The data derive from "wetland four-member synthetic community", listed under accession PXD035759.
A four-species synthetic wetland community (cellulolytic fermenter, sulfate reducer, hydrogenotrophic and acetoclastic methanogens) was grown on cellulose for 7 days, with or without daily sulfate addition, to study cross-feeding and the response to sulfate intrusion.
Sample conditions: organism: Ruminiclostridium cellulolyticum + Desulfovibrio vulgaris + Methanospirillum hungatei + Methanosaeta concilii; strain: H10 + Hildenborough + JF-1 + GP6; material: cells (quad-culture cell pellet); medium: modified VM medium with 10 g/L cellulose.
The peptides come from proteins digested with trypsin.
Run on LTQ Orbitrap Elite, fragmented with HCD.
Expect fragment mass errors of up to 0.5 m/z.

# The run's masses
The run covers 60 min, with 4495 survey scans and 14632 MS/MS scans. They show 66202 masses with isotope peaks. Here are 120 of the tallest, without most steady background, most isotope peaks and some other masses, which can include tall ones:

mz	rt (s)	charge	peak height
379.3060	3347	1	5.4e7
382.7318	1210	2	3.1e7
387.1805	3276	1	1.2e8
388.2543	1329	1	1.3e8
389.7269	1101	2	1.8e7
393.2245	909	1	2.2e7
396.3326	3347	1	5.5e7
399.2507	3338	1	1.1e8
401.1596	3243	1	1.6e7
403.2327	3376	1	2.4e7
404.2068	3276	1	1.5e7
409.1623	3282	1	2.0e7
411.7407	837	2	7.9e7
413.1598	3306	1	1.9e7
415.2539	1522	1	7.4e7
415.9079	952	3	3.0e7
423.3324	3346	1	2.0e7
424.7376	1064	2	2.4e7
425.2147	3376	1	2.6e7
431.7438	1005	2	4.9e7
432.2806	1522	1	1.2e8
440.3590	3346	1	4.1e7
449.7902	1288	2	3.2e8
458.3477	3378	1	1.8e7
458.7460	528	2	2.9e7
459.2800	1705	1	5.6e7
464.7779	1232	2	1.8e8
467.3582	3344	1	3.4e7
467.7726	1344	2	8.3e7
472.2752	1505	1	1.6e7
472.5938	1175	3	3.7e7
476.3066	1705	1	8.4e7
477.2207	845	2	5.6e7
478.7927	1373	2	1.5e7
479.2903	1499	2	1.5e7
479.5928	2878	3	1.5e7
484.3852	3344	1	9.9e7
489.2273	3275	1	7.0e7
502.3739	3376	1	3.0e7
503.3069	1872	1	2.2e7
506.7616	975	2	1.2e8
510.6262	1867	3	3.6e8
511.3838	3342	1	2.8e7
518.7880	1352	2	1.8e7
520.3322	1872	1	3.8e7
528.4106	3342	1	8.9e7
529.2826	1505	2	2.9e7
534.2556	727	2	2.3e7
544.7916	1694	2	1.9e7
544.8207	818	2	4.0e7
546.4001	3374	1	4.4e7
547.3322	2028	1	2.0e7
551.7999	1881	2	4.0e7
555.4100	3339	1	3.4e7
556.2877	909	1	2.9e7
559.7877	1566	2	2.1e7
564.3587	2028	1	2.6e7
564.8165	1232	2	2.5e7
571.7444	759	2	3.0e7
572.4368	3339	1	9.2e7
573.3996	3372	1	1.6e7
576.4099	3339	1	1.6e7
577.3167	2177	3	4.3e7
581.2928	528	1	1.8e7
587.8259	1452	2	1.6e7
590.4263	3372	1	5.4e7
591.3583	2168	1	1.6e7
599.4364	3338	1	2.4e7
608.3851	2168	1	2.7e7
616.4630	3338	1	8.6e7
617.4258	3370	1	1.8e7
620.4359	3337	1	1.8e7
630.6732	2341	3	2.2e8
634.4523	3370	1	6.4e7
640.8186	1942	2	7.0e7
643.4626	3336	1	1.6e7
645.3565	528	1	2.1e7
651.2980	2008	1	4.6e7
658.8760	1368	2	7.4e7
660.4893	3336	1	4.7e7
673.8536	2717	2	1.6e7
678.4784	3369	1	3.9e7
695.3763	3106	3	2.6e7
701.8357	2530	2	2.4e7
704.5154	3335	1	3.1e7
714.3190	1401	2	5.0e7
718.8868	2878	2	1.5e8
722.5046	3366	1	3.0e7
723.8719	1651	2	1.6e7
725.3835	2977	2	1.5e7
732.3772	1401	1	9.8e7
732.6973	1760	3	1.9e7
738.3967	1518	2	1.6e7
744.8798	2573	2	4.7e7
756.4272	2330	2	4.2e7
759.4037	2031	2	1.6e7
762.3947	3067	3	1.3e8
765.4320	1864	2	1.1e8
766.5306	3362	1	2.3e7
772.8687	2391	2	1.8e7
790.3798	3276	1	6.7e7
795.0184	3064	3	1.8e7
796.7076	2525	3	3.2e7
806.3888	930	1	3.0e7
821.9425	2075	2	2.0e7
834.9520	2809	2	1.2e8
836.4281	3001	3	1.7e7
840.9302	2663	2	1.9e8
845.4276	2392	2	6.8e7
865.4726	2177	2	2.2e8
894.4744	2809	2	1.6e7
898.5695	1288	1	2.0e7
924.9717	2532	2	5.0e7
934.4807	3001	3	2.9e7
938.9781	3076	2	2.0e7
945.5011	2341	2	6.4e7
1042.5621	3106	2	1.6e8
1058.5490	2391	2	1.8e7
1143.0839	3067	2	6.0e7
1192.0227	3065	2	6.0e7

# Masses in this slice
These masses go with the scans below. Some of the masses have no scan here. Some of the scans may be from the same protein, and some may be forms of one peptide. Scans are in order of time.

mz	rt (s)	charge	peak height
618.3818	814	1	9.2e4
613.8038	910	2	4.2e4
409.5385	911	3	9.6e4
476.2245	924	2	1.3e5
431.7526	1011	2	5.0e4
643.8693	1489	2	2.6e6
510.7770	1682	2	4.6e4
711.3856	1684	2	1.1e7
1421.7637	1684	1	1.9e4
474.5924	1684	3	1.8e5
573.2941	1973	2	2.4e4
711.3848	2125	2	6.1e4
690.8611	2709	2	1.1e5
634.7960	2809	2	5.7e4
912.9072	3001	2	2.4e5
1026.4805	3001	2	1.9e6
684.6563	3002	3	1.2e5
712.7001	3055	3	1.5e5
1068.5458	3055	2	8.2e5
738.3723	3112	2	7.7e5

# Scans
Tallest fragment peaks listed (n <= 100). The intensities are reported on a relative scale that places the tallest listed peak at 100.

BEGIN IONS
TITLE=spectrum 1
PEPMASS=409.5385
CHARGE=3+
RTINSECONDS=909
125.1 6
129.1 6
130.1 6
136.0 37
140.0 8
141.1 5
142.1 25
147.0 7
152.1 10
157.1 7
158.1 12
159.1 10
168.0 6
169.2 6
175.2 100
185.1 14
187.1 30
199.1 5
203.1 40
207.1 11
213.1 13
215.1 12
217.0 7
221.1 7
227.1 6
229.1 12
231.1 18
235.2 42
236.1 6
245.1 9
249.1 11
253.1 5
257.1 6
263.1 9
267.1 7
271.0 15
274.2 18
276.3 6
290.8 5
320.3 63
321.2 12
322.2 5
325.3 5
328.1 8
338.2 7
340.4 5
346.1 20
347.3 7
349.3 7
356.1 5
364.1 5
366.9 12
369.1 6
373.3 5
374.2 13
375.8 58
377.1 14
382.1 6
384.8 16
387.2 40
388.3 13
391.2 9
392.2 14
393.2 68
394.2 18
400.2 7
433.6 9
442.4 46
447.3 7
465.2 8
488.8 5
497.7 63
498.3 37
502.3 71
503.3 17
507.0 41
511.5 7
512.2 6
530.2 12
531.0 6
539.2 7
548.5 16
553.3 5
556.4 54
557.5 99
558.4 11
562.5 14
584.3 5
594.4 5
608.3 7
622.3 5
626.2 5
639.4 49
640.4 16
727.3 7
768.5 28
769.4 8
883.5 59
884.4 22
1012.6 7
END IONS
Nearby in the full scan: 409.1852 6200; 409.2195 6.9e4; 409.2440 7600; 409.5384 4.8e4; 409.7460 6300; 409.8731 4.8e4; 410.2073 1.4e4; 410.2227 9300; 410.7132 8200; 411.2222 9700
Sequence: LTEDEHDIVR
Probability: 99%
Peak labels:
| m/z | ion |
|---|---|
| 157.1 | y1-H2O |
| 158.1 | y1-NH3 |
| 175.2 | y1 |
| 187.1 | a2 |
| 215.1 | b2 |
| 274.2 | y2 |
| 320.3 | y5^2+ |
| 384.8 | y6^2+ |
| 387.2 | y3 |
| 388.3 | y3 isotope |
| 442.4 | y7^2+ |
| 502.3 | y4 |
| 503.3 | y4 isotope |
| 507.0 | y8^2+ |
| 548.5 | y9-H2O^2+ |
| 557.5 | y9^2+ |
| 639.4 | y5 |
| 640.4 | y5 isotope |
| 768.5 | y6 |
| 769.4 | y6 isotope |
| 883.5 | y7 |
| 884.4 | y7 isotope |
| 1012.6 | y8 |

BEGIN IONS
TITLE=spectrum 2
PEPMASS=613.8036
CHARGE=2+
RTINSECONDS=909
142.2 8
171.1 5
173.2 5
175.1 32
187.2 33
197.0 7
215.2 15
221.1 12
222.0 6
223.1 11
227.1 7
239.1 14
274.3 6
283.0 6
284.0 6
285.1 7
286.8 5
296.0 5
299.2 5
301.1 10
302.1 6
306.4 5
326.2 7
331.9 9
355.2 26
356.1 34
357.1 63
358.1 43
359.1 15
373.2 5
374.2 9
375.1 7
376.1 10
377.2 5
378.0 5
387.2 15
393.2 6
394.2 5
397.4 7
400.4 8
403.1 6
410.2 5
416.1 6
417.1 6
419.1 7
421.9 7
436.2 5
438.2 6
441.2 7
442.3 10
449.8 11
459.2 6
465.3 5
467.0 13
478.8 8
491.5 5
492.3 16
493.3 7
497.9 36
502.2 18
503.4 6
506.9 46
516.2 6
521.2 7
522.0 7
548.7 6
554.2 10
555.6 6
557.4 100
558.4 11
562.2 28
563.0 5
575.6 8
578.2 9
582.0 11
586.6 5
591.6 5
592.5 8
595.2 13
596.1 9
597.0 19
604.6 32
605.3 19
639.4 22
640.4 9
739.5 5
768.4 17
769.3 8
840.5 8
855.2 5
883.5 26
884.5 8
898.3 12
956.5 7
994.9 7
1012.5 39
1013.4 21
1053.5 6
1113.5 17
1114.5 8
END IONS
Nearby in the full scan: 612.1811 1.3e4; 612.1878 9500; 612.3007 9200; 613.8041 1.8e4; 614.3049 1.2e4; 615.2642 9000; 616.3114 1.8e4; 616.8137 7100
Same neutral mass as scan 1, in a different charge state and at about the same time. Shared peaks include scan 1's y4, y5, y6, y7, y7^2+, y8, y8^2+ and y9^2+.
Sequence: LTEDEHDIVR
Probability: 99%
Peak labels:
| m/z | ion |
|---|---|
| 175.1 | y1 |
| 187.2 | a2 |
| 215.2 | b2 |
| 274.3 | y2 |
| 326.2 | b3-H2O |
| 387.2 | y3 |
| 441.2 | b4-H2O |
| 442.3 | y7^2+ |
| 459.2 | b4 |
| 497.9 | y8-H2O^2+ |
| 502.2 | y4 |
| 503.4 | y4 isotope |
| 506.9 | y8^2+ |
| 557.4 | y9^2+ |
| 604.6 | p-H2O^2+ |
| 639.4 | y5 |
| 640.4 | y5 isotope |
| 768.4 | y6 |
| 769.3 | y6 isotope |
| 883.5 | y7 |
| 884.5 | y7 isotope |
| 1012.5 | y8 |
| 1013.4 | y8 isotope |
| 1113.5 | y9 |
| 1114.5 | y9 isotope |

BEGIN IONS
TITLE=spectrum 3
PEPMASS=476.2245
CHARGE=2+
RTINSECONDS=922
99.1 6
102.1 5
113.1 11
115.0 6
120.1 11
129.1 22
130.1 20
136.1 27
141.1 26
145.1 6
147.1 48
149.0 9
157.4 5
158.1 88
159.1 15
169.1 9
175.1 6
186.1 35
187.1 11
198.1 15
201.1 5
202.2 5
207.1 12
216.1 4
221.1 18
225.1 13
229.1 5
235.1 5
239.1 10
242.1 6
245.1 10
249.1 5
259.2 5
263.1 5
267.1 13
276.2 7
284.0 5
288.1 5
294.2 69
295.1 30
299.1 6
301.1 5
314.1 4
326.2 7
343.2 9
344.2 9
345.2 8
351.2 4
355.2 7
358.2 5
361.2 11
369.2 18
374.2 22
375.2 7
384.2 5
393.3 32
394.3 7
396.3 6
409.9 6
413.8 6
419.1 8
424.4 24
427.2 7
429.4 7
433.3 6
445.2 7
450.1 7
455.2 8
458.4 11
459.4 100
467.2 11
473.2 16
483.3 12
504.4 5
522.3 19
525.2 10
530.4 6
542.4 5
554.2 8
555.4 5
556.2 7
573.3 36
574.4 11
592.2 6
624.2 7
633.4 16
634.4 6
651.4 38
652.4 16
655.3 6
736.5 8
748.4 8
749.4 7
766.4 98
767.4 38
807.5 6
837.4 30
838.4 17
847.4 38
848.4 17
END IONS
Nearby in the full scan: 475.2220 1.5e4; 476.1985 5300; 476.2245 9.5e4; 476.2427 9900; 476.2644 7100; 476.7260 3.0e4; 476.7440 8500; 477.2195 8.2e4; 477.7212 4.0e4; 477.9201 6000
Sequence: NADEEVFK
Probability: 99%
Peak labels:
| m/z | ion |
|---|---|
| 120.1 | imm F |
| 129.1 | y1-H2O |
| 147.1 | y1 |
| 158.1 | a2 |
| 169.1 | b2-NH3 |
| 186.1 | b2 |
| 276.2 | y2-H2O |
| 284.0 | b3-NH3 |
| 294.2 | y2 |
| 301.1 | b3 |
| 326.2 | y5^2+ |
| 393.3 | y3 |
| 394.3 | y3 isotope |
| 467.2 | p-H2O^2+ |
| 504.4 | y4-H2O |
| 522.3 | y4 |
| 633.4 | y5-H2O |
| 651.4 | y5 |
| 652.4 | y5 isotope |
| 766.4 | y6 |
| 767.4 | y6 isotope |
| 837.4 | y7 |
| 838.4 | y7 isotope |

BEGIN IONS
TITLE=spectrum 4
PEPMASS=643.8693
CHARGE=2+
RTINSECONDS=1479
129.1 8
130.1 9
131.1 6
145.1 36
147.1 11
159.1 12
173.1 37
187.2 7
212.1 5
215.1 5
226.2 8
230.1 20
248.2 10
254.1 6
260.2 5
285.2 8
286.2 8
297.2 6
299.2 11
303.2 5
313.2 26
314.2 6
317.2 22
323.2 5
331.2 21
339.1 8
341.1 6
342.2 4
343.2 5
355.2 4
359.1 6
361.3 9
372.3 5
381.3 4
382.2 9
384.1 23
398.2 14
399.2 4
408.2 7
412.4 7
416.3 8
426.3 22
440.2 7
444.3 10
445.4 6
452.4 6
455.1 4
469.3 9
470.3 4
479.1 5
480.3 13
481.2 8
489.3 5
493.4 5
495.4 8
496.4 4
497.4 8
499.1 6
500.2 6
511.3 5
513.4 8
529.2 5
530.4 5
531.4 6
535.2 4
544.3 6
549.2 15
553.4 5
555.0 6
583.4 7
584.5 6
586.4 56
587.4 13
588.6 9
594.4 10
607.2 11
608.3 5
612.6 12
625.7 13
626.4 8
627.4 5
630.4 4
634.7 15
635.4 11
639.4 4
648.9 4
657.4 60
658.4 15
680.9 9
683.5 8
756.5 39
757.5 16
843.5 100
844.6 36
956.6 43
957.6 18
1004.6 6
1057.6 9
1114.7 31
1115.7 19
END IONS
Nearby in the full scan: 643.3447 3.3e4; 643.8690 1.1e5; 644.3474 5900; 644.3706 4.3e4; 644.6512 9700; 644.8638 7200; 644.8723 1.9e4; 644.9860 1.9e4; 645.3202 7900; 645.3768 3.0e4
Sequence: TAGTLSVAPQITK
Probability: 99%
Peak labels:
| m/z | ion |
|---|---|
| 130.1 | y1-NH3 |
| 145.1 | a2 |
| 147.1 | y1 |
| 173.1 | b2 |
| 212.1 | b3-H2O |
| 230.1 | b3 |
| 248.2 | y2 |
| 303.2 | a4 |
| 313.2 | b4-H2O |
| 331.2 | b4 |
| 361.3 | y3 |
| 416.3 | a5 |
| 426.3 | b5-H2O |
| 444.3 | b5 |
| 489.3 | y4 |
| 513.4 | b6-H2O |
| 531.4 | b6 |
| 586.4 | y5 |
| 587.4 | y5 isotope |
| 630.4 | b7 |
| 634.7 | p-H2O^2+ |
| 639.4 | y6-H2O |
| 657.4 | y6 |
| 658.4 | y6 isotope |
| 683.5 | b8-H2O |
| 756.5 | y7 |
| 757.5 | y7 isotope |
| 843.5 | y8 |
| 844.6 | y8 isotope |
| 956.6 | y9 |
| 957.6 | y9 isotope |
| 1057.6 | y10 |
| 1114.7 | y11 |
| 1115.7 | y11 isotope |

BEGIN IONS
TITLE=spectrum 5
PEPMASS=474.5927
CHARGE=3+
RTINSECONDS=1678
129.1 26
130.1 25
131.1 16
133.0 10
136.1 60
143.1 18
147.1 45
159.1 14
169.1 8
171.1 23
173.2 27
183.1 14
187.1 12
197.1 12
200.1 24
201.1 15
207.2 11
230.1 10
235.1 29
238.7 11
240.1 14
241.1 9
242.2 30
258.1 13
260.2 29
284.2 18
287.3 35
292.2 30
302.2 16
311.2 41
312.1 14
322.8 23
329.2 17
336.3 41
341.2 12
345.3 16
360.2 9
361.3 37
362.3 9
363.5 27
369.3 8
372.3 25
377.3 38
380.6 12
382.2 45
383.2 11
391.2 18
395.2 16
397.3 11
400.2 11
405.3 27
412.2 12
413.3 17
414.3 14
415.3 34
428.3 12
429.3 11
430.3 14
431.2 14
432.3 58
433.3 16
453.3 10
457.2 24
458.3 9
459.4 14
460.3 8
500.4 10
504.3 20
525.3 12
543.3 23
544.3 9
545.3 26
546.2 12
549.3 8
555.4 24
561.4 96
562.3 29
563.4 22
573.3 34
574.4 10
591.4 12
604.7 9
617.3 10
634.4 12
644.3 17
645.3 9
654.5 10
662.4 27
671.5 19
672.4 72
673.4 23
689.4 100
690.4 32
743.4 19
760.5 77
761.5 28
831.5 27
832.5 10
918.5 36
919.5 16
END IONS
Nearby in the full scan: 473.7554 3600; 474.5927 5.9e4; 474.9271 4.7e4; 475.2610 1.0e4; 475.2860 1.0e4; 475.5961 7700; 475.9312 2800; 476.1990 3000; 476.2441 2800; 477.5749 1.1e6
Sequence: LGAYVSAAQEATIK
Probability: 99%
Peak labels:
| m/z | ion |
|---|---|
| 129.1 | y1-H2O |
| 136.1 | imm Y |
| 143.1 | a2 |
| 147.1 | y1 |
| 171.1 | b2 |
| 242.2 | b3 |
| 260.2 | y2 |
| 361.3 | y3 |
| 362.3 | y3 isotope |
| 405.3 | b4 |
| 415.3 | y4-NH3 |
| 432.3 | y4 |
| 433.3 | y4 isotope |
| 504.3 | b5 |
| 543.3 | y5-H2O |
| 561.4 | y5 |
| 562.3 | y5 isotope |
| 591.4 | b6 |
| 662.4 | b7 |
| 672.4 | y6-NH3 |
| 673.4 | y6-NH3 isotope |
| 689.4 | y6 |
| 690.4 | y6 isotope |
| 760.5 | y7 |
| 761.5 | y7 isotope |
| 831.5 | y8 |
| 832.5 | y8 isotope |
| 918.5 | y9 |
| 919.5 | y9 isotope |

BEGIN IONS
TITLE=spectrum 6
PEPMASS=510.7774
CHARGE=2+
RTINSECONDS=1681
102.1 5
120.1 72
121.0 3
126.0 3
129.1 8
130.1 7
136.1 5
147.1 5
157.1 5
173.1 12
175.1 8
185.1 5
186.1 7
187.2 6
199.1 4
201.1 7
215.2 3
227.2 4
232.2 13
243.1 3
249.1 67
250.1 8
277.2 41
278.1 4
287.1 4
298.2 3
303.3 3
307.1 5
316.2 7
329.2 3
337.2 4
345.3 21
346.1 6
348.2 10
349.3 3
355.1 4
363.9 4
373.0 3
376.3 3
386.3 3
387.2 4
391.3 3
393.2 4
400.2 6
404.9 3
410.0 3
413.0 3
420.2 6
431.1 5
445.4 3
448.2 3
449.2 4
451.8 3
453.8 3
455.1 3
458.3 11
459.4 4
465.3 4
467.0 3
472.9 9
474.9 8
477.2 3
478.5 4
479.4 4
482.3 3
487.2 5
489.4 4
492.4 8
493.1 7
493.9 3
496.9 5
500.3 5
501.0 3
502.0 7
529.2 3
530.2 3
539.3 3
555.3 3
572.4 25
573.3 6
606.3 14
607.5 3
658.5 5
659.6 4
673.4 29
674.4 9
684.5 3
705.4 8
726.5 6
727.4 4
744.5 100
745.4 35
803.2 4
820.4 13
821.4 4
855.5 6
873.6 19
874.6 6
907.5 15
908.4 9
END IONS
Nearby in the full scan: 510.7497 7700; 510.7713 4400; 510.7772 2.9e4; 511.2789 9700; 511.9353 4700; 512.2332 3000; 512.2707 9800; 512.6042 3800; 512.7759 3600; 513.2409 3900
Sequence: FEATNIIGR
Probability: 99%
Peak labels:
| m/z | ion |
|---|---|
| 175.1 | y1 |
| 215.2 | y2-NH3 |
| 232.2 | y2 |
| 249.1 | a2 |
| 277.2 | b2 |
| 345.3 | y3 |
| 348.2 | b3 |
| 449.2 | b4 |
| 458.3 | y4 |
| 459.4 | y4 isotope |
| 572.4 | y5 |
| 573.3 | y5 isotope |
| 673.4 | y6 |
| 674.4 | y6 isotope |
| 726.5 | y7-H2O |
| 744.5 | y7 |
| 745.4 | y7 isotope |
| 855.5 | y8-H2O |
| 873.6 | y8 |
| 874.6 | y8 isotope |

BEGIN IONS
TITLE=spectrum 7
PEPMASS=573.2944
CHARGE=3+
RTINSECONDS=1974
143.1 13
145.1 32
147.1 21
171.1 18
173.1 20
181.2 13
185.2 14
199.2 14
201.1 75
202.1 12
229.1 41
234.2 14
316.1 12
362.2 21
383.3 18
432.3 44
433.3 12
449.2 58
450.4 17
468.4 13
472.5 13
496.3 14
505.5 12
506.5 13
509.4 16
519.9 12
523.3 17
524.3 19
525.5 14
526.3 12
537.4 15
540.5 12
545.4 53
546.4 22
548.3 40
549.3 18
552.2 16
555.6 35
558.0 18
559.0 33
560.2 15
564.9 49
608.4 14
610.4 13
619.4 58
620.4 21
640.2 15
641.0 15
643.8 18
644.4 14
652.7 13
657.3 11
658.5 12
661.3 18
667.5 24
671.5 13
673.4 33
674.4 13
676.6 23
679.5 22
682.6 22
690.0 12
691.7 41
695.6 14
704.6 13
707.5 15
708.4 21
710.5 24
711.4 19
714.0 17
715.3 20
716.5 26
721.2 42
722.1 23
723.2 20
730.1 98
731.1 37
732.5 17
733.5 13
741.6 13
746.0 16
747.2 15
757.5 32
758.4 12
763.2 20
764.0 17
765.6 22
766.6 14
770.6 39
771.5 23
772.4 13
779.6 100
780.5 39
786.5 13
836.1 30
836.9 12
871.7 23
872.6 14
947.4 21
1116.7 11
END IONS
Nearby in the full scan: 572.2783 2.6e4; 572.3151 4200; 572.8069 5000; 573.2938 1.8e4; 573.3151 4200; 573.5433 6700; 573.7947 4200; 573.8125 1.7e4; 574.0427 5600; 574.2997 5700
Sequence: unidentified

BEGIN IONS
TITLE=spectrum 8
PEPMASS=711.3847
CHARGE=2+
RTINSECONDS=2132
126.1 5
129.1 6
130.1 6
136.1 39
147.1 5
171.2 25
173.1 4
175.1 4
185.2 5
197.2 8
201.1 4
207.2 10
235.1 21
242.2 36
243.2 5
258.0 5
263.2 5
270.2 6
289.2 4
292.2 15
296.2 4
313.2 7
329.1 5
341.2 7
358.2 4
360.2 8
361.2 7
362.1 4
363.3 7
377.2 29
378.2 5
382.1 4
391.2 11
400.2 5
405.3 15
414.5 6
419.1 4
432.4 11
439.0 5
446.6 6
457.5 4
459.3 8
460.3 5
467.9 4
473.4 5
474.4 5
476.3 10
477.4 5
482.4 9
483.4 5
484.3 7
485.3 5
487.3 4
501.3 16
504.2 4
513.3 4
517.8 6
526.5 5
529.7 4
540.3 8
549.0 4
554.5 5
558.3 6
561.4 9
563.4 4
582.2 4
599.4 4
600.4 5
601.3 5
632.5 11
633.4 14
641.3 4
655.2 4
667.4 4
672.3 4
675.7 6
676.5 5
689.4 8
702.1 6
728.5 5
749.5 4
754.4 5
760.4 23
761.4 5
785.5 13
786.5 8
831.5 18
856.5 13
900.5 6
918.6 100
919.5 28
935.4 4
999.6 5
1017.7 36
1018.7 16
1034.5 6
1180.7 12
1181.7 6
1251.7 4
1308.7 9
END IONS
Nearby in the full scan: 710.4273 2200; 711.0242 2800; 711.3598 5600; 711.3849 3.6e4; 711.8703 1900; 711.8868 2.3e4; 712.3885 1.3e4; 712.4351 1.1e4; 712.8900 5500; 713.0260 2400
Same neutral mass as scan 5, in a different charge state, but 8 min later. The peaks in common include that scan's b4, y1, y4, y5, y6, y7, y8 and y9.
Sequence: LGAYVSAAQEATIK
Probability: 99%
Peak labels:
| m/z | ion |
|---|---|
| 129.1 | y1-H2O |
| 136.1 | imm Y |
| 147.1 | y1 |
| 171.2 | b2 |
| 242.2 | b3 |
| 377.2 | a4 |
| 405.3 | b4 |
| 432.4 | y4 |
| 476.3 | a5 |
| 561.4 | y5 |
| 563.4 | a6 |
| 689.4 | y6 |
| 760.4 | y7 |
| 761.4 | y7 isotope |
| 831.5 | y8 |
| 900.5 | y9-H2O |
| 918.6 | y9 |
| 919.5 | y9 isotope |
| 999.6 | y10-H2O |
| 1017.7 | y10 |
| 1018.7 | y10 isotope |
| 1180.7 | y11 |
| 1181.7 | y11 isotope |
| 1251.7 | y12 |
| 1308.7 | y13 |

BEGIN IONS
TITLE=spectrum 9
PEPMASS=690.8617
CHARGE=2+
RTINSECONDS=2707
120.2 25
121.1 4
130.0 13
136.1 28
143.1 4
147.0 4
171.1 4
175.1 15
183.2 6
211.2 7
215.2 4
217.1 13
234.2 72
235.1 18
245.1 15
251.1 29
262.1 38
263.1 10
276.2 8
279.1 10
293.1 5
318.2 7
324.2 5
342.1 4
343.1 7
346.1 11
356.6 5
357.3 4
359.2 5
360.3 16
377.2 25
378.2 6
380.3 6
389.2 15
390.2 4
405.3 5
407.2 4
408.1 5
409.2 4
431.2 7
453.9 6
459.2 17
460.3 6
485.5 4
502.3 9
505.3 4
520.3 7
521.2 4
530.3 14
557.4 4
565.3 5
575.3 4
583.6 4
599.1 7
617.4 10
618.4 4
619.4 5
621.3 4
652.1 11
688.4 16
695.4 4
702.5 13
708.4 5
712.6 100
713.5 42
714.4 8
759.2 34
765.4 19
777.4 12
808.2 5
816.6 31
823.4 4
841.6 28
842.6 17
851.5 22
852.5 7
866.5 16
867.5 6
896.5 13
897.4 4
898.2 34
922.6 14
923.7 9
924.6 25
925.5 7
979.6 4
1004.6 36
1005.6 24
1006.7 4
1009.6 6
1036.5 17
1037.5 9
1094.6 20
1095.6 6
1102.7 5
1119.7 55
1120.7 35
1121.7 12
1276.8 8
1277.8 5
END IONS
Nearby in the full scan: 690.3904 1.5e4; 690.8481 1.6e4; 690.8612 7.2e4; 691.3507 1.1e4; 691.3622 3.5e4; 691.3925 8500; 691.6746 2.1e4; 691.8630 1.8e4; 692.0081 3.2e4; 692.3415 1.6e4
Sequence: NFDYEPIILTR
Probability: 99%
Peak labels:
| m/z | ion |
|---|---|
| 120.2 | imm F |
| 136.1 | imm Y |
| 175.1 | y1 |
| 234.2 | a2 |
| 245.1 | b2-NH3 |
| 262.1 | b2 |
| 276.2 | y2 |
| 359.2 | b3-H2O |
| 360.3 | b3-NH3 |
| 377.2 | b3 |
| 378.2 | b3 isotope |
| 389.2 | y3 |
| 390.2 | y3 isotope |
| 502.3 | y4 |
| 695.4 | y6-NH3 |
| 712.6 | y6 |
| 713.5 | y6 isotope |
| 841.6 | y7 |
| 842.6 | y7 isotope |
| 851.5 | a7 |
| 1004.6 | y8 |
| 1005.6 | y8 isotope |
| 1102.7 | y9-NH3 |
| 1119.7 | y9 |
| 1120.7 | y9 isotope |

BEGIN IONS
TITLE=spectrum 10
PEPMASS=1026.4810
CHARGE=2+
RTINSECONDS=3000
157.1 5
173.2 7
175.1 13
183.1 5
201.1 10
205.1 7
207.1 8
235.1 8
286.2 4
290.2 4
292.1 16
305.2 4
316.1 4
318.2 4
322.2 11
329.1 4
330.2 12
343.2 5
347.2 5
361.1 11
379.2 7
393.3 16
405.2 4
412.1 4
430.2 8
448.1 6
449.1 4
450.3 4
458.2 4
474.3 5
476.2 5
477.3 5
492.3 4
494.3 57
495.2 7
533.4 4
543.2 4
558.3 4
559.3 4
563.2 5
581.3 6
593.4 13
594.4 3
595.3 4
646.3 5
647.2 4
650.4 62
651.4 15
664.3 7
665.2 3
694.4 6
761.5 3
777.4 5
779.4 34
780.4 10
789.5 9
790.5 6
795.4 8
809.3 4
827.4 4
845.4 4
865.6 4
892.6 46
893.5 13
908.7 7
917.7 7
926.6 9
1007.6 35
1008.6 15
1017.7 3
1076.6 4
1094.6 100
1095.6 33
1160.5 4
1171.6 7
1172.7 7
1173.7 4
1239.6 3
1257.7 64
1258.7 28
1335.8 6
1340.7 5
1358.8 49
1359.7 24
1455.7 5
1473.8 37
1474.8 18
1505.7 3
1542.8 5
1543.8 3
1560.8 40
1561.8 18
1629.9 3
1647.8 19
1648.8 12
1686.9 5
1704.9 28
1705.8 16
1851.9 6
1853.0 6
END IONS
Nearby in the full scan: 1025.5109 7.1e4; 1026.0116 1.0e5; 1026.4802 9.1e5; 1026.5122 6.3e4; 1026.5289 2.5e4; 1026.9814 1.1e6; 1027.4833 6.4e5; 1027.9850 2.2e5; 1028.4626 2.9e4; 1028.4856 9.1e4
Sequence: ISFGSSDTYSDLEGVTAFR
Probability: 99%
Peak labels:
| m/z | ion |
|---|---|
| 157.1 | y1-H2O |
| 173.2 | a2 |
| 175.1 | y1 |
| 183.1 | b2-H2O |
| 201.1 | b2 |
| 305.2 | y2-NH3 |
| 322.2 | y2 |
| 330.2 | b3-H2O |
| 393.3 | y3 |
| 405.2 | b4 |
| 474.3 | b5-H2O |
| 492.3 | b5 |
| 494.3 | y4 |
| 495.2 | y4 isotope |
| 593.4 | y5 |
| 594.4 | y5 isotope |
| 650.4 | y6 |
| 651.4 | y6 isotope |
| 694.4 | b7 |
| 761.5 | y7-H2O |
| 777.4 | b8-H2O |
| 779.4 | y7 |
| 780.4 | y7 isotope |
| 795.4 | b8 |
| 892.6 | y8 |
| 893.5 | y8 isotope |
| 926.6 | y17^2+ |
| 1007.6 | y9 |
| 1008.6 | y9 isotope |
| 1076.6 | y10-H2O |
| 1094.6 | y10 |
| 1095.6 | y10 isotope |
| 1160.5 | b11 |
| 1239.6 | y11-H2O |
| 1257.7 | y11 |
| 1258.7 | y11 isotope |
| 1340.7 | y12-H2O |
| 1358.8 | y12 |
| 1359.7 | y12 isotope |
| 1455.7 | y13-H2O |
| 1473.8 | y13 |
| 1474.8 | y13 isotope |
| 1542.8 | y14-H2O |
| 1560.8 | y14 |
| 1561.8 | y14 isotope |
| 1629.9 | y15-H2O |
| 1647.8 | y15 |
| 1648.8 | y15 isotope |
| 1686.9 | y16-H2O |
| 1704.9 | y16 |
| 1705.8 | y16 isotope |
| 1851.9 | y17 |
| 1853.0 | y17 isotope |

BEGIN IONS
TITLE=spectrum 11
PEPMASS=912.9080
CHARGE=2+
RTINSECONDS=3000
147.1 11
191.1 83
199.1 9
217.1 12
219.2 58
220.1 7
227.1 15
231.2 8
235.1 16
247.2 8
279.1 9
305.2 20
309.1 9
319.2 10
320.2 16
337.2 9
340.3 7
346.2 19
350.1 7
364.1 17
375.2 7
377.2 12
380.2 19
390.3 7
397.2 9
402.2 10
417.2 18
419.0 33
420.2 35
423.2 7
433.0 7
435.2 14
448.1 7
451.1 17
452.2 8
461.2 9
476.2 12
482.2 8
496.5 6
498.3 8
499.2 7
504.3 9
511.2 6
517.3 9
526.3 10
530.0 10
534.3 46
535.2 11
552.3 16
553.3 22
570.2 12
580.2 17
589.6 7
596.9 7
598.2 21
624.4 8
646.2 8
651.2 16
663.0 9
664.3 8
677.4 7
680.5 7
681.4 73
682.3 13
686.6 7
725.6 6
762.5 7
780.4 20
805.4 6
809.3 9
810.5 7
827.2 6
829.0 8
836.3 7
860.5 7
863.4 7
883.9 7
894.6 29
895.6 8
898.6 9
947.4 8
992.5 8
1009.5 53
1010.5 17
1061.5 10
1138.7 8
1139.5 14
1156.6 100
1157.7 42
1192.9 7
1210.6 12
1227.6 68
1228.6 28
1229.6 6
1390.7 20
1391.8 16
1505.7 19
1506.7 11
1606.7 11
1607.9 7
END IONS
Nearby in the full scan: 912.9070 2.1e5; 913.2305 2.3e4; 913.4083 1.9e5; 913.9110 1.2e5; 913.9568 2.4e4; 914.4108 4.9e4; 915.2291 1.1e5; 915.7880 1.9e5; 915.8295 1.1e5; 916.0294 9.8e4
Sequence: AFTDYAFDNVFNN(+0.98)GTK
Probability: 90%
Also possible: AFTDYAFDNVFN(+0.98)NGTK (5%)
Peak labels (top candidate):
| m/z | ion |
|---|---|
| 147.1 | y1 |
| 191.1 | a2 |
| 219.2 | b2 |
| 231.2 | y2-NH3 |
| 305.2 | y3 |
| 320.2 | b3 |
| 402.2 | y4-H2O |
| 417.2 | b4-H2O |
| 420.2 | y4 |
| 435.2 | b4 |
| 517.3 | y5-NH3 |
| 534.3 | y5 |
| 535.2 | y5 isotope |
| 580.2 | b5-H2O |
| 598.2 | b5 |
| 664.3 | y6-NH3 |
| 681.4 | y6 |
| 682.3 | y6 isotope |
| 762.5 | y7-H2O |
| 780.4 | y7 |
| 894.6 | y8 |
| 895.6 | y8 isotope |
| 992.5 | y9-NH3 |
| 1009.5 | y9 |
| 1010.5 | y9 isotope |
| 1156.6 | y10 |
| 1157.7 | y10 isotope |
| 1210.6 | y11-NH3 |
| 1227.6 | y11 |
| 1228.6 | y11 isotope |
| 1390.7 | y12 |
| 1391.8 | y12 isotope |
| 1505.7 | y13 |
| 1506.7 | y13 isotope |
| 1606.7 | y14 |
| 1607.9 | y14 isotope |

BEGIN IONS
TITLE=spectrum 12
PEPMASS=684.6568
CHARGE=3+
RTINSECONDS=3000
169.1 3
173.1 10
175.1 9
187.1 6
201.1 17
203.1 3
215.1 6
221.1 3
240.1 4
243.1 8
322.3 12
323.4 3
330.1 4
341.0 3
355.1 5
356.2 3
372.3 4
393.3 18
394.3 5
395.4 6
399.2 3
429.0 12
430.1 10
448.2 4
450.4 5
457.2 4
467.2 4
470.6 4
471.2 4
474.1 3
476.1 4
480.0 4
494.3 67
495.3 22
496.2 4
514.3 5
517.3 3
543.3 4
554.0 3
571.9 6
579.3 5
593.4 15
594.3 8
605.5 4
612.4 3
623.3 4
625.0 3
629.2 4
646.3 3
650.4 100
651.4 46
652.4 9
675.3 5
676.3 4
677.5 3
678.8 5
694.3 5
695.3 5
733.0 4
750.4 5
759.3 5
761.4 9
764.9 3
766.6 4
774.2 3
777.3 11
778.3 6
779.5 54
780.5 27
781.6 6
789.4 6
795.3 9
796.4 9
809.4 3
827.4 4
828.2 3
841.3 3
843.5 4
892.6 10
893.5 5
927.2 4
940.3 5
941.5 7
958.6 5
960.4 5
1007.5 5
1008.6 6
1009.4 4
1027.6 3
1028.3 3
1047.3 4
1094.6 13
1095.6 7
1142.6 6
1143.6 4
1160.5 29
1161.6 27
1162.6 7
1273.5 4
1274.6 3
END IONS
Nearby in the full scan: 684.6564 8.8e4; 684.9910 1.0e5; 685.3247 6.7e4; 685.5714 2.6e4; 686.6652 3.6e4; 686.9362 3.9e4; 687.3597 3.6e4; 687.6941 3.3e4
Same neutral mass as scan 10, in a different charge state and at about the same time. Recurring here: scan 10's y3, y4, y5, y6, y7, y8, y9 and y10.
Sequence: ISFGSSDTYSDLEGVTAFR
Probability: 99%
Peak labels:
| m/z | ion |
|---|---|
| 175.1 | y1 |
| 201.1 | b2 |
| 322.3 | y2 |
| 393.3 | y3 |
| 394.3 | y3 isotope |
| 494.3 | y4 |
| 495.3 | y4 isotope |
| 579.3 | b6 |
| 593.4 | y5 |
| 650.4 | y6 |
| 651.4 | y6 isotope |
| 694.3 | b7 |
| 761.4 | y7-H2O |
| 777.3 | b8-H2O |
| 778.3 | b8-H2O isotope |
| 779.5 | y7 |
| 780.5 | y7 isotope |
| 795.3 | b8 |
| 892.6 | y8 |
| 893.5 | y8 isotope |
| 958.6 | b9 |
| 1007.5 | y9 |
| 1094.6 | y10 |
| 1095.6 | y10 isotope |
| 1160.5 | b11 |
| 1273.5 | b12 |
| 1274.6 | b12 isotope |

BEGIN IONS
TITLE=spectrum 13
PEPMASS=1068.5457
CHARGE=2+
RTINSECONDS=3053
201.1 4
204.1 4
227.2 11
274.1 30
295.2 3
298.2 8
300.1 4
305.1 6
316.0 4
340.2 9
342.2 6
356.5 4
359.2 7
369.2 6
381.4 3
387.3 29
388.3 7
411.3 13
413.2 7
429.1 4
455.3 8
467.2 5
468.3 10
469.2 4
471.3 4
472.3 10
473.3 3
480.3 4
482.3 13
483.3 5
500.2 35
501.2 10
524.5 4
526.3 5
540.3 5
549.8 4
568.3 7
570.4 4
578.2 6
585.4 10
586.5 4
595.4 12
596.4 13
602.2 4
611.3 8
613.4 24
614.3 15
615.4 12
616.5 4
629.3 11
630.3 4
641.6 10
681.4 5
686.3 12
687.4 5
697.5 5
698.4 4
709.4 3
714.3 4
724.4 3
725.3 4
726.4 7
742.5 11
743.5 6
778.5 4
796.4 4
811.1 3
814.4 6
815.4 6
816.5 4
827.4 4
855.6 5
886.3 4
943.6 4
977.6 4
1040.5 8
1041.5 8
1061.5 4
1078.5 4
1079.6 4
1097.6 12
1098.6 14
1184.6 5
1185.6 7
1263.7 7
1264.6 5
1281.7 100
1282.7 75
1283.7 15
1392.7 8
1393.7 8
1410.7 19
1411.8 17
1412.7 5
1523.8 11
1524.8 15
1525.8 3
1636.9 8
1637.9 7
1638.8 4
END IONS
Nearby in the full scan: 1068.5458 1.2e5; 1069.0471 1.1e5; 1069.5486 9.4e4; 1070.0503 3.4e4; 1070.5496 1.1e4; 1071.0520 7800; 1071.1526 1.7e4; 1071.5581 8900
Sequence: SDALLLLEPSGPGAEAFYTGK
Probability: 99%
Peak labels:
| m/z | ion |
|---|---|
| 204.1 | y2 |
| 274.1 | b3 |
| 305.1 | y3 |
| 359.2 | a4 |
| 369.2 | b4-H2O |
| 387.3 | b4 |
| 388.3 | b4 isotope |
| 468.3 | y4 |
| 469.2 | y4 isotope |
| 472.3 | a5 |
| 482.3 | b5-H2O |
| 500.2 | b5 |
| 501.2 | b5 isotope |
| 585.4 | a6 |
| 595.4 | b6-H2O |
| 596.4 | b6-NH3 |
| 613.4 | b6 |
| 615.4 | y5 |
| 616.5 | y5 isotope |
| 641.6 | y13^2+ |
| 686.3 | y6 |
| 687.4 | y6 isotope |
| 726.4 | b7 |
| 827.4 | a8 |
| 855.6 | b8 |
| 943.6 | y9 |
| 1040.5 | y10 |
| 1078.5 | b11-H2O |
| 1097.6 | y11 |
| 1184.6 | y12 |
| 1263.7 | y13-H2O |
| 1281.7 | y13 |
| 1282.7 | y13 isotope |
| 1392.7 | y14-H2O |
| 1410.7 | y14 |
| 1411.8 | y14 isotope |
| 1523.8 | y15 |
| 1636.9 | y16 |
| 1637.9 | y16 isotope |

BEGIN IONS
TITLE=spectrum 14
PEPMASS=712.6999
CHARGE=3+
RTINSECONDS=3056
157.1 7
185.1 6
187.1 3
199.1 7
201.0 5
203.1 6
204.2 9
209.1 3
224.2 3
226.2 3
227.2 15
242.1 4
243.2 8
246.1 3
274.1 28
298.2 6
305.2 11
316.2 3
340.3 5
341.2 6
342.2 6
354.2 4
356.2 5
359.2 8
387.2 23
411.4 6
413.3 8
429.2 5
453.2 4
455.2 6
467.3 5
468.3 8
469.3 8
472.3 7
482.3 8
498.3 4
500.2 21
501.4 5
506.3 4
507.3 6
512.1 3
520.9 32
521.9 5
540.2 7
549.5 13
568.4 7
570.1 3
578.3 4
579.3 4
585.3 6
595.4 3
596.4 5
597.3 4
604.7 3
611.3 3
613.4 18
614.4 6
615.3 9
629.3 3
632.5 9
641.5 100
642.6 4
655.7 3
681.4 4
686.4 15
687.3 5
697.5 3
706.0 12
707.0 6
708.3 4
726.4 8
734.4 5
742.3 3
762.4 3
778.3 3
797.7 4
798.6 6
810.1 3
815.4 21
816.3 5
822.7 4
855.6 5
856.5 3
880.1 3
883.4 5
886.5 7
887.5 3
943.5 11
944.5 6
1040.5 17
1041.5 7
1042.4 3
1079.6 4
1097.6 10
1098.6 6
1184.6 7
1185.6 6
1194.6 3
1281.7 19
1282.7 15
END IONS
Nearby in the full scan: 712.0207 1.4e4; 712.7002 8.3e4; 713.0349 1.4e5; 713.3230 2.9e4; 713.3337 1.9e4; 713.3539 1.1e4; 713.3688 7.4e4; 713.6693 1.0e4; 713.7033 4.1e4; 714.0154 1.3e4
The same neutral mass as scan 13, in a different charge state and at about the same time. Recurring here: scan 13's y5, y6, y9, y10, y11, y12, y13 and y13^2+.
Sequence: SDALLLLEPSGPGAEAFYTGK
Probability: 99%
Peak labels:
| m/z | ion |
|---|---|
| 185.1 | b2-H2O |
| 203.1 | b2 |
| 204.2 | y2 |
| 246.1 | a3 |
| 274.1 | b3 |
| 305.2 | y3 |
| 359.2 | a4 |
| 387.2 | b4 |
| 468.3 | y4 |
| 482.3 | b5-H2O |
| 500.2 | b5 |
| 501.4 | b5 isotope |
| 520.9 | y10^2+ |
| 549.5 | y11^2+ |
| 595.4 | b6-H2O |
| 613.4 | b6 |
| 614.4 | b6 isotope |
| 615.3 | y5 |
| 632.5 | y13-H2O^2+ |
| 641.5 | y13^2+ |
| 686.4 | y6 |
| 687.3 | y6 isotope |
| 706.0 | y14^2+ |
| 726.4 | b7 |
| 762.4 | y15^2+ |
| 815.4 | y7 |
| 816.3 | y7 isotope |
| 855.6 | b8 |
| 856.5 | b8 isotope |
| 886.5 | y8 |
| 887.5 | y8 isotope |
| 943.5 | y9 |
| 944.5 | y9 isotope |
| 1040.5 | y10 |
| 1041.5 | y10 isotope |
| 1097.6 | y11 |
| 1098.6 | y11 isotope |
| 1184.6 | y12 |
| 1185.6 | y12 isotope |
| 1281.7 | y13 |
| 1282.7 | y13 isotope |

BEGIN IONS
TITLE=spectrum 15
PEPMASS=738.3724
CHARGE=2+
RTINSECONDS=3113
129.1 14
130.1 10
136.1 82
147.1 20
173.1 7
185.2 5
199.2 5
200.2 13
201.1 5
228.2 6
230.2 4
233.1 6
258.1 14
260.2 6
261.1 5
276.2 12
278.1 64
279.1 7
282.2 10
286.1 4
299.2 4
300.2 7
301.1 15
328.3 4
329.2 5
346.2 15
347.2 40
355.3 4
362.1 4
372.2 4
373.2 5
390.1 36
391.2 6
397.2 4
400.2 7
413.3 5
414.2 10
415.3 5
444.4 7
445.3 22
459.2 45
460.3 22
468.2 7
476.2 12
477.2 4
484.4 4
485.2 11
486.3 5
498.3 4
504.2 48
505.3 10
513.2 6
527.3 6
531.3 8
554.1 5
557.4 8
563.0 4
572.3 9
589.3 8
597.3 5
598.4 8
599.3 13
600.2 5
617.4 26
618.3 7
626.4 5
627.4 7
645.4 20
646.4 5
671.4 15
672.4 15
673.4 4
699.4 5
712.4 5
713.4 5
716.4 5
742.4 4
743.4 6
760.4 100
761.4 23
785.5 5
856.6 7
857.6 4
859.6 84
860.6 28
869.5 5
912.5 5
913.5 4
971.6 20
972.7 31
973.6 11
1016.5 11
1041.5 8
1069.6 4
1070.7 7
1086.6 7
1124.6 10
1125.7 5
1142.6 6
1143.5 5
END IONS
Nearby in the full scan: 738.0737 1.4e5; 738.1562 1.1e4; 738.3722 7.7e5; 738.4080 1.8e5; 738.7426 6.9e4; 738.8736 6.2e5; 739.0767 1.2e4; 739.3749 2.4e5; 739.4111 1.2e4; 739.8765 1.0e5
Sequence: no confident match

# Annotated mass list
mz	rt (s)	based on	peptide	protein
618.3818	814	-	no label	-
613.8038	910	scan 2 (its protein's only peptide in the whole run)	LTEDEHDIVR	mrnC (rests on one peptide)
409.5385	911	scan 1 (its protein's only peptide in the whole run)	LTEDEHDIVR	mrnC (rests on one peptide)
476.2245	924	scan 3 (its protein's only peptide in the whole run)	NADEEVFK	Regulatory protein, MerR (B8I4C5) (rests on one peptide)
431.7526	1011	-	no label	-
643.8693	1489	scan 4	TAGTLSVAPQITK	Pyrrolo-quinoline quinone (B8I627)
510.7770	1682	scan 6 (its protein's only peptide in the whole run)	FEATNIIGR	UPF0288 protein MCON_0394 (F4BVZ4) (rests on one peptide)
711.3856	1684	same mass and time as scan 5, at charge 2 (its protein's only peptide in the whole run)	LGAYVSAAQEATIK	rpmI (rests on one peptide)
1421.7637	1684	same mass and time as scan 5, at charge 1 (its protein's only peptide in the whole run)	LGAYVSAAQEATIK	rpmI (rests on one peptide)
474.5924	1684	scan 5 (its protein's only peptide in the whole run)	LGAYVSAAQEATIK	rpmI (rests on one peptide)
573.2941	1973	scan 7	no label	-
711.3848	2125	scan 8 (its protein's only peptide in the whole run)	LGAYVSAAQEATIK	rpmI (rests on one peptide)
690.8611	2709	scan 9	NFDYEPIILTR	TPR/glycosyl transferase domain-containing protein (B8I8C4)
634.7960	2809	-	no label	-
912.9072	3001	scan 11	AFTDYAFDNVFNN(+0.98)GTK (site uncertain)	Pyrrolo-quinoline quinone (B8I627)
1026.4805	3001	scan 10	ISFGSSDTYSDLEGVTAFR	Pyrrolo-quinoline quinone (B8I627)
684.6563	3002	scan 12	ISFGSSDTYSDLEGVTAFR	Pyrrolo-quinoline quinone (B8I627)
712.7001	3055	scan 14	SDALLLLEPSGPGAEAFYTGK	TPR/glycosyl transferase domain-containing protein (B8I8C4)
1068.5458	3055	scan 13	SDALLLLEPSGPGAEAFYTGK	TPR/glycosyl transferase domain-containing protein (B8I8C4)
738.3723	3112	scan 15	no label	-

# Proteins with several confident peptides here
- Scans 4, 10, 11 and 12: 3 peptides of Pyrrolo-quinoline quinone (Ccel_2463, B8I627). These scans cover residues 98-113, 136-154 and 353-365 of its 604 residues.
- Scans 9, 13 and 14: 2 peptides of TPR/glycosyl transferase domain-containing protein (Ccel_2930, B8I8C4). These scans cover residues 31-41 and 306-326 of its 415 residues.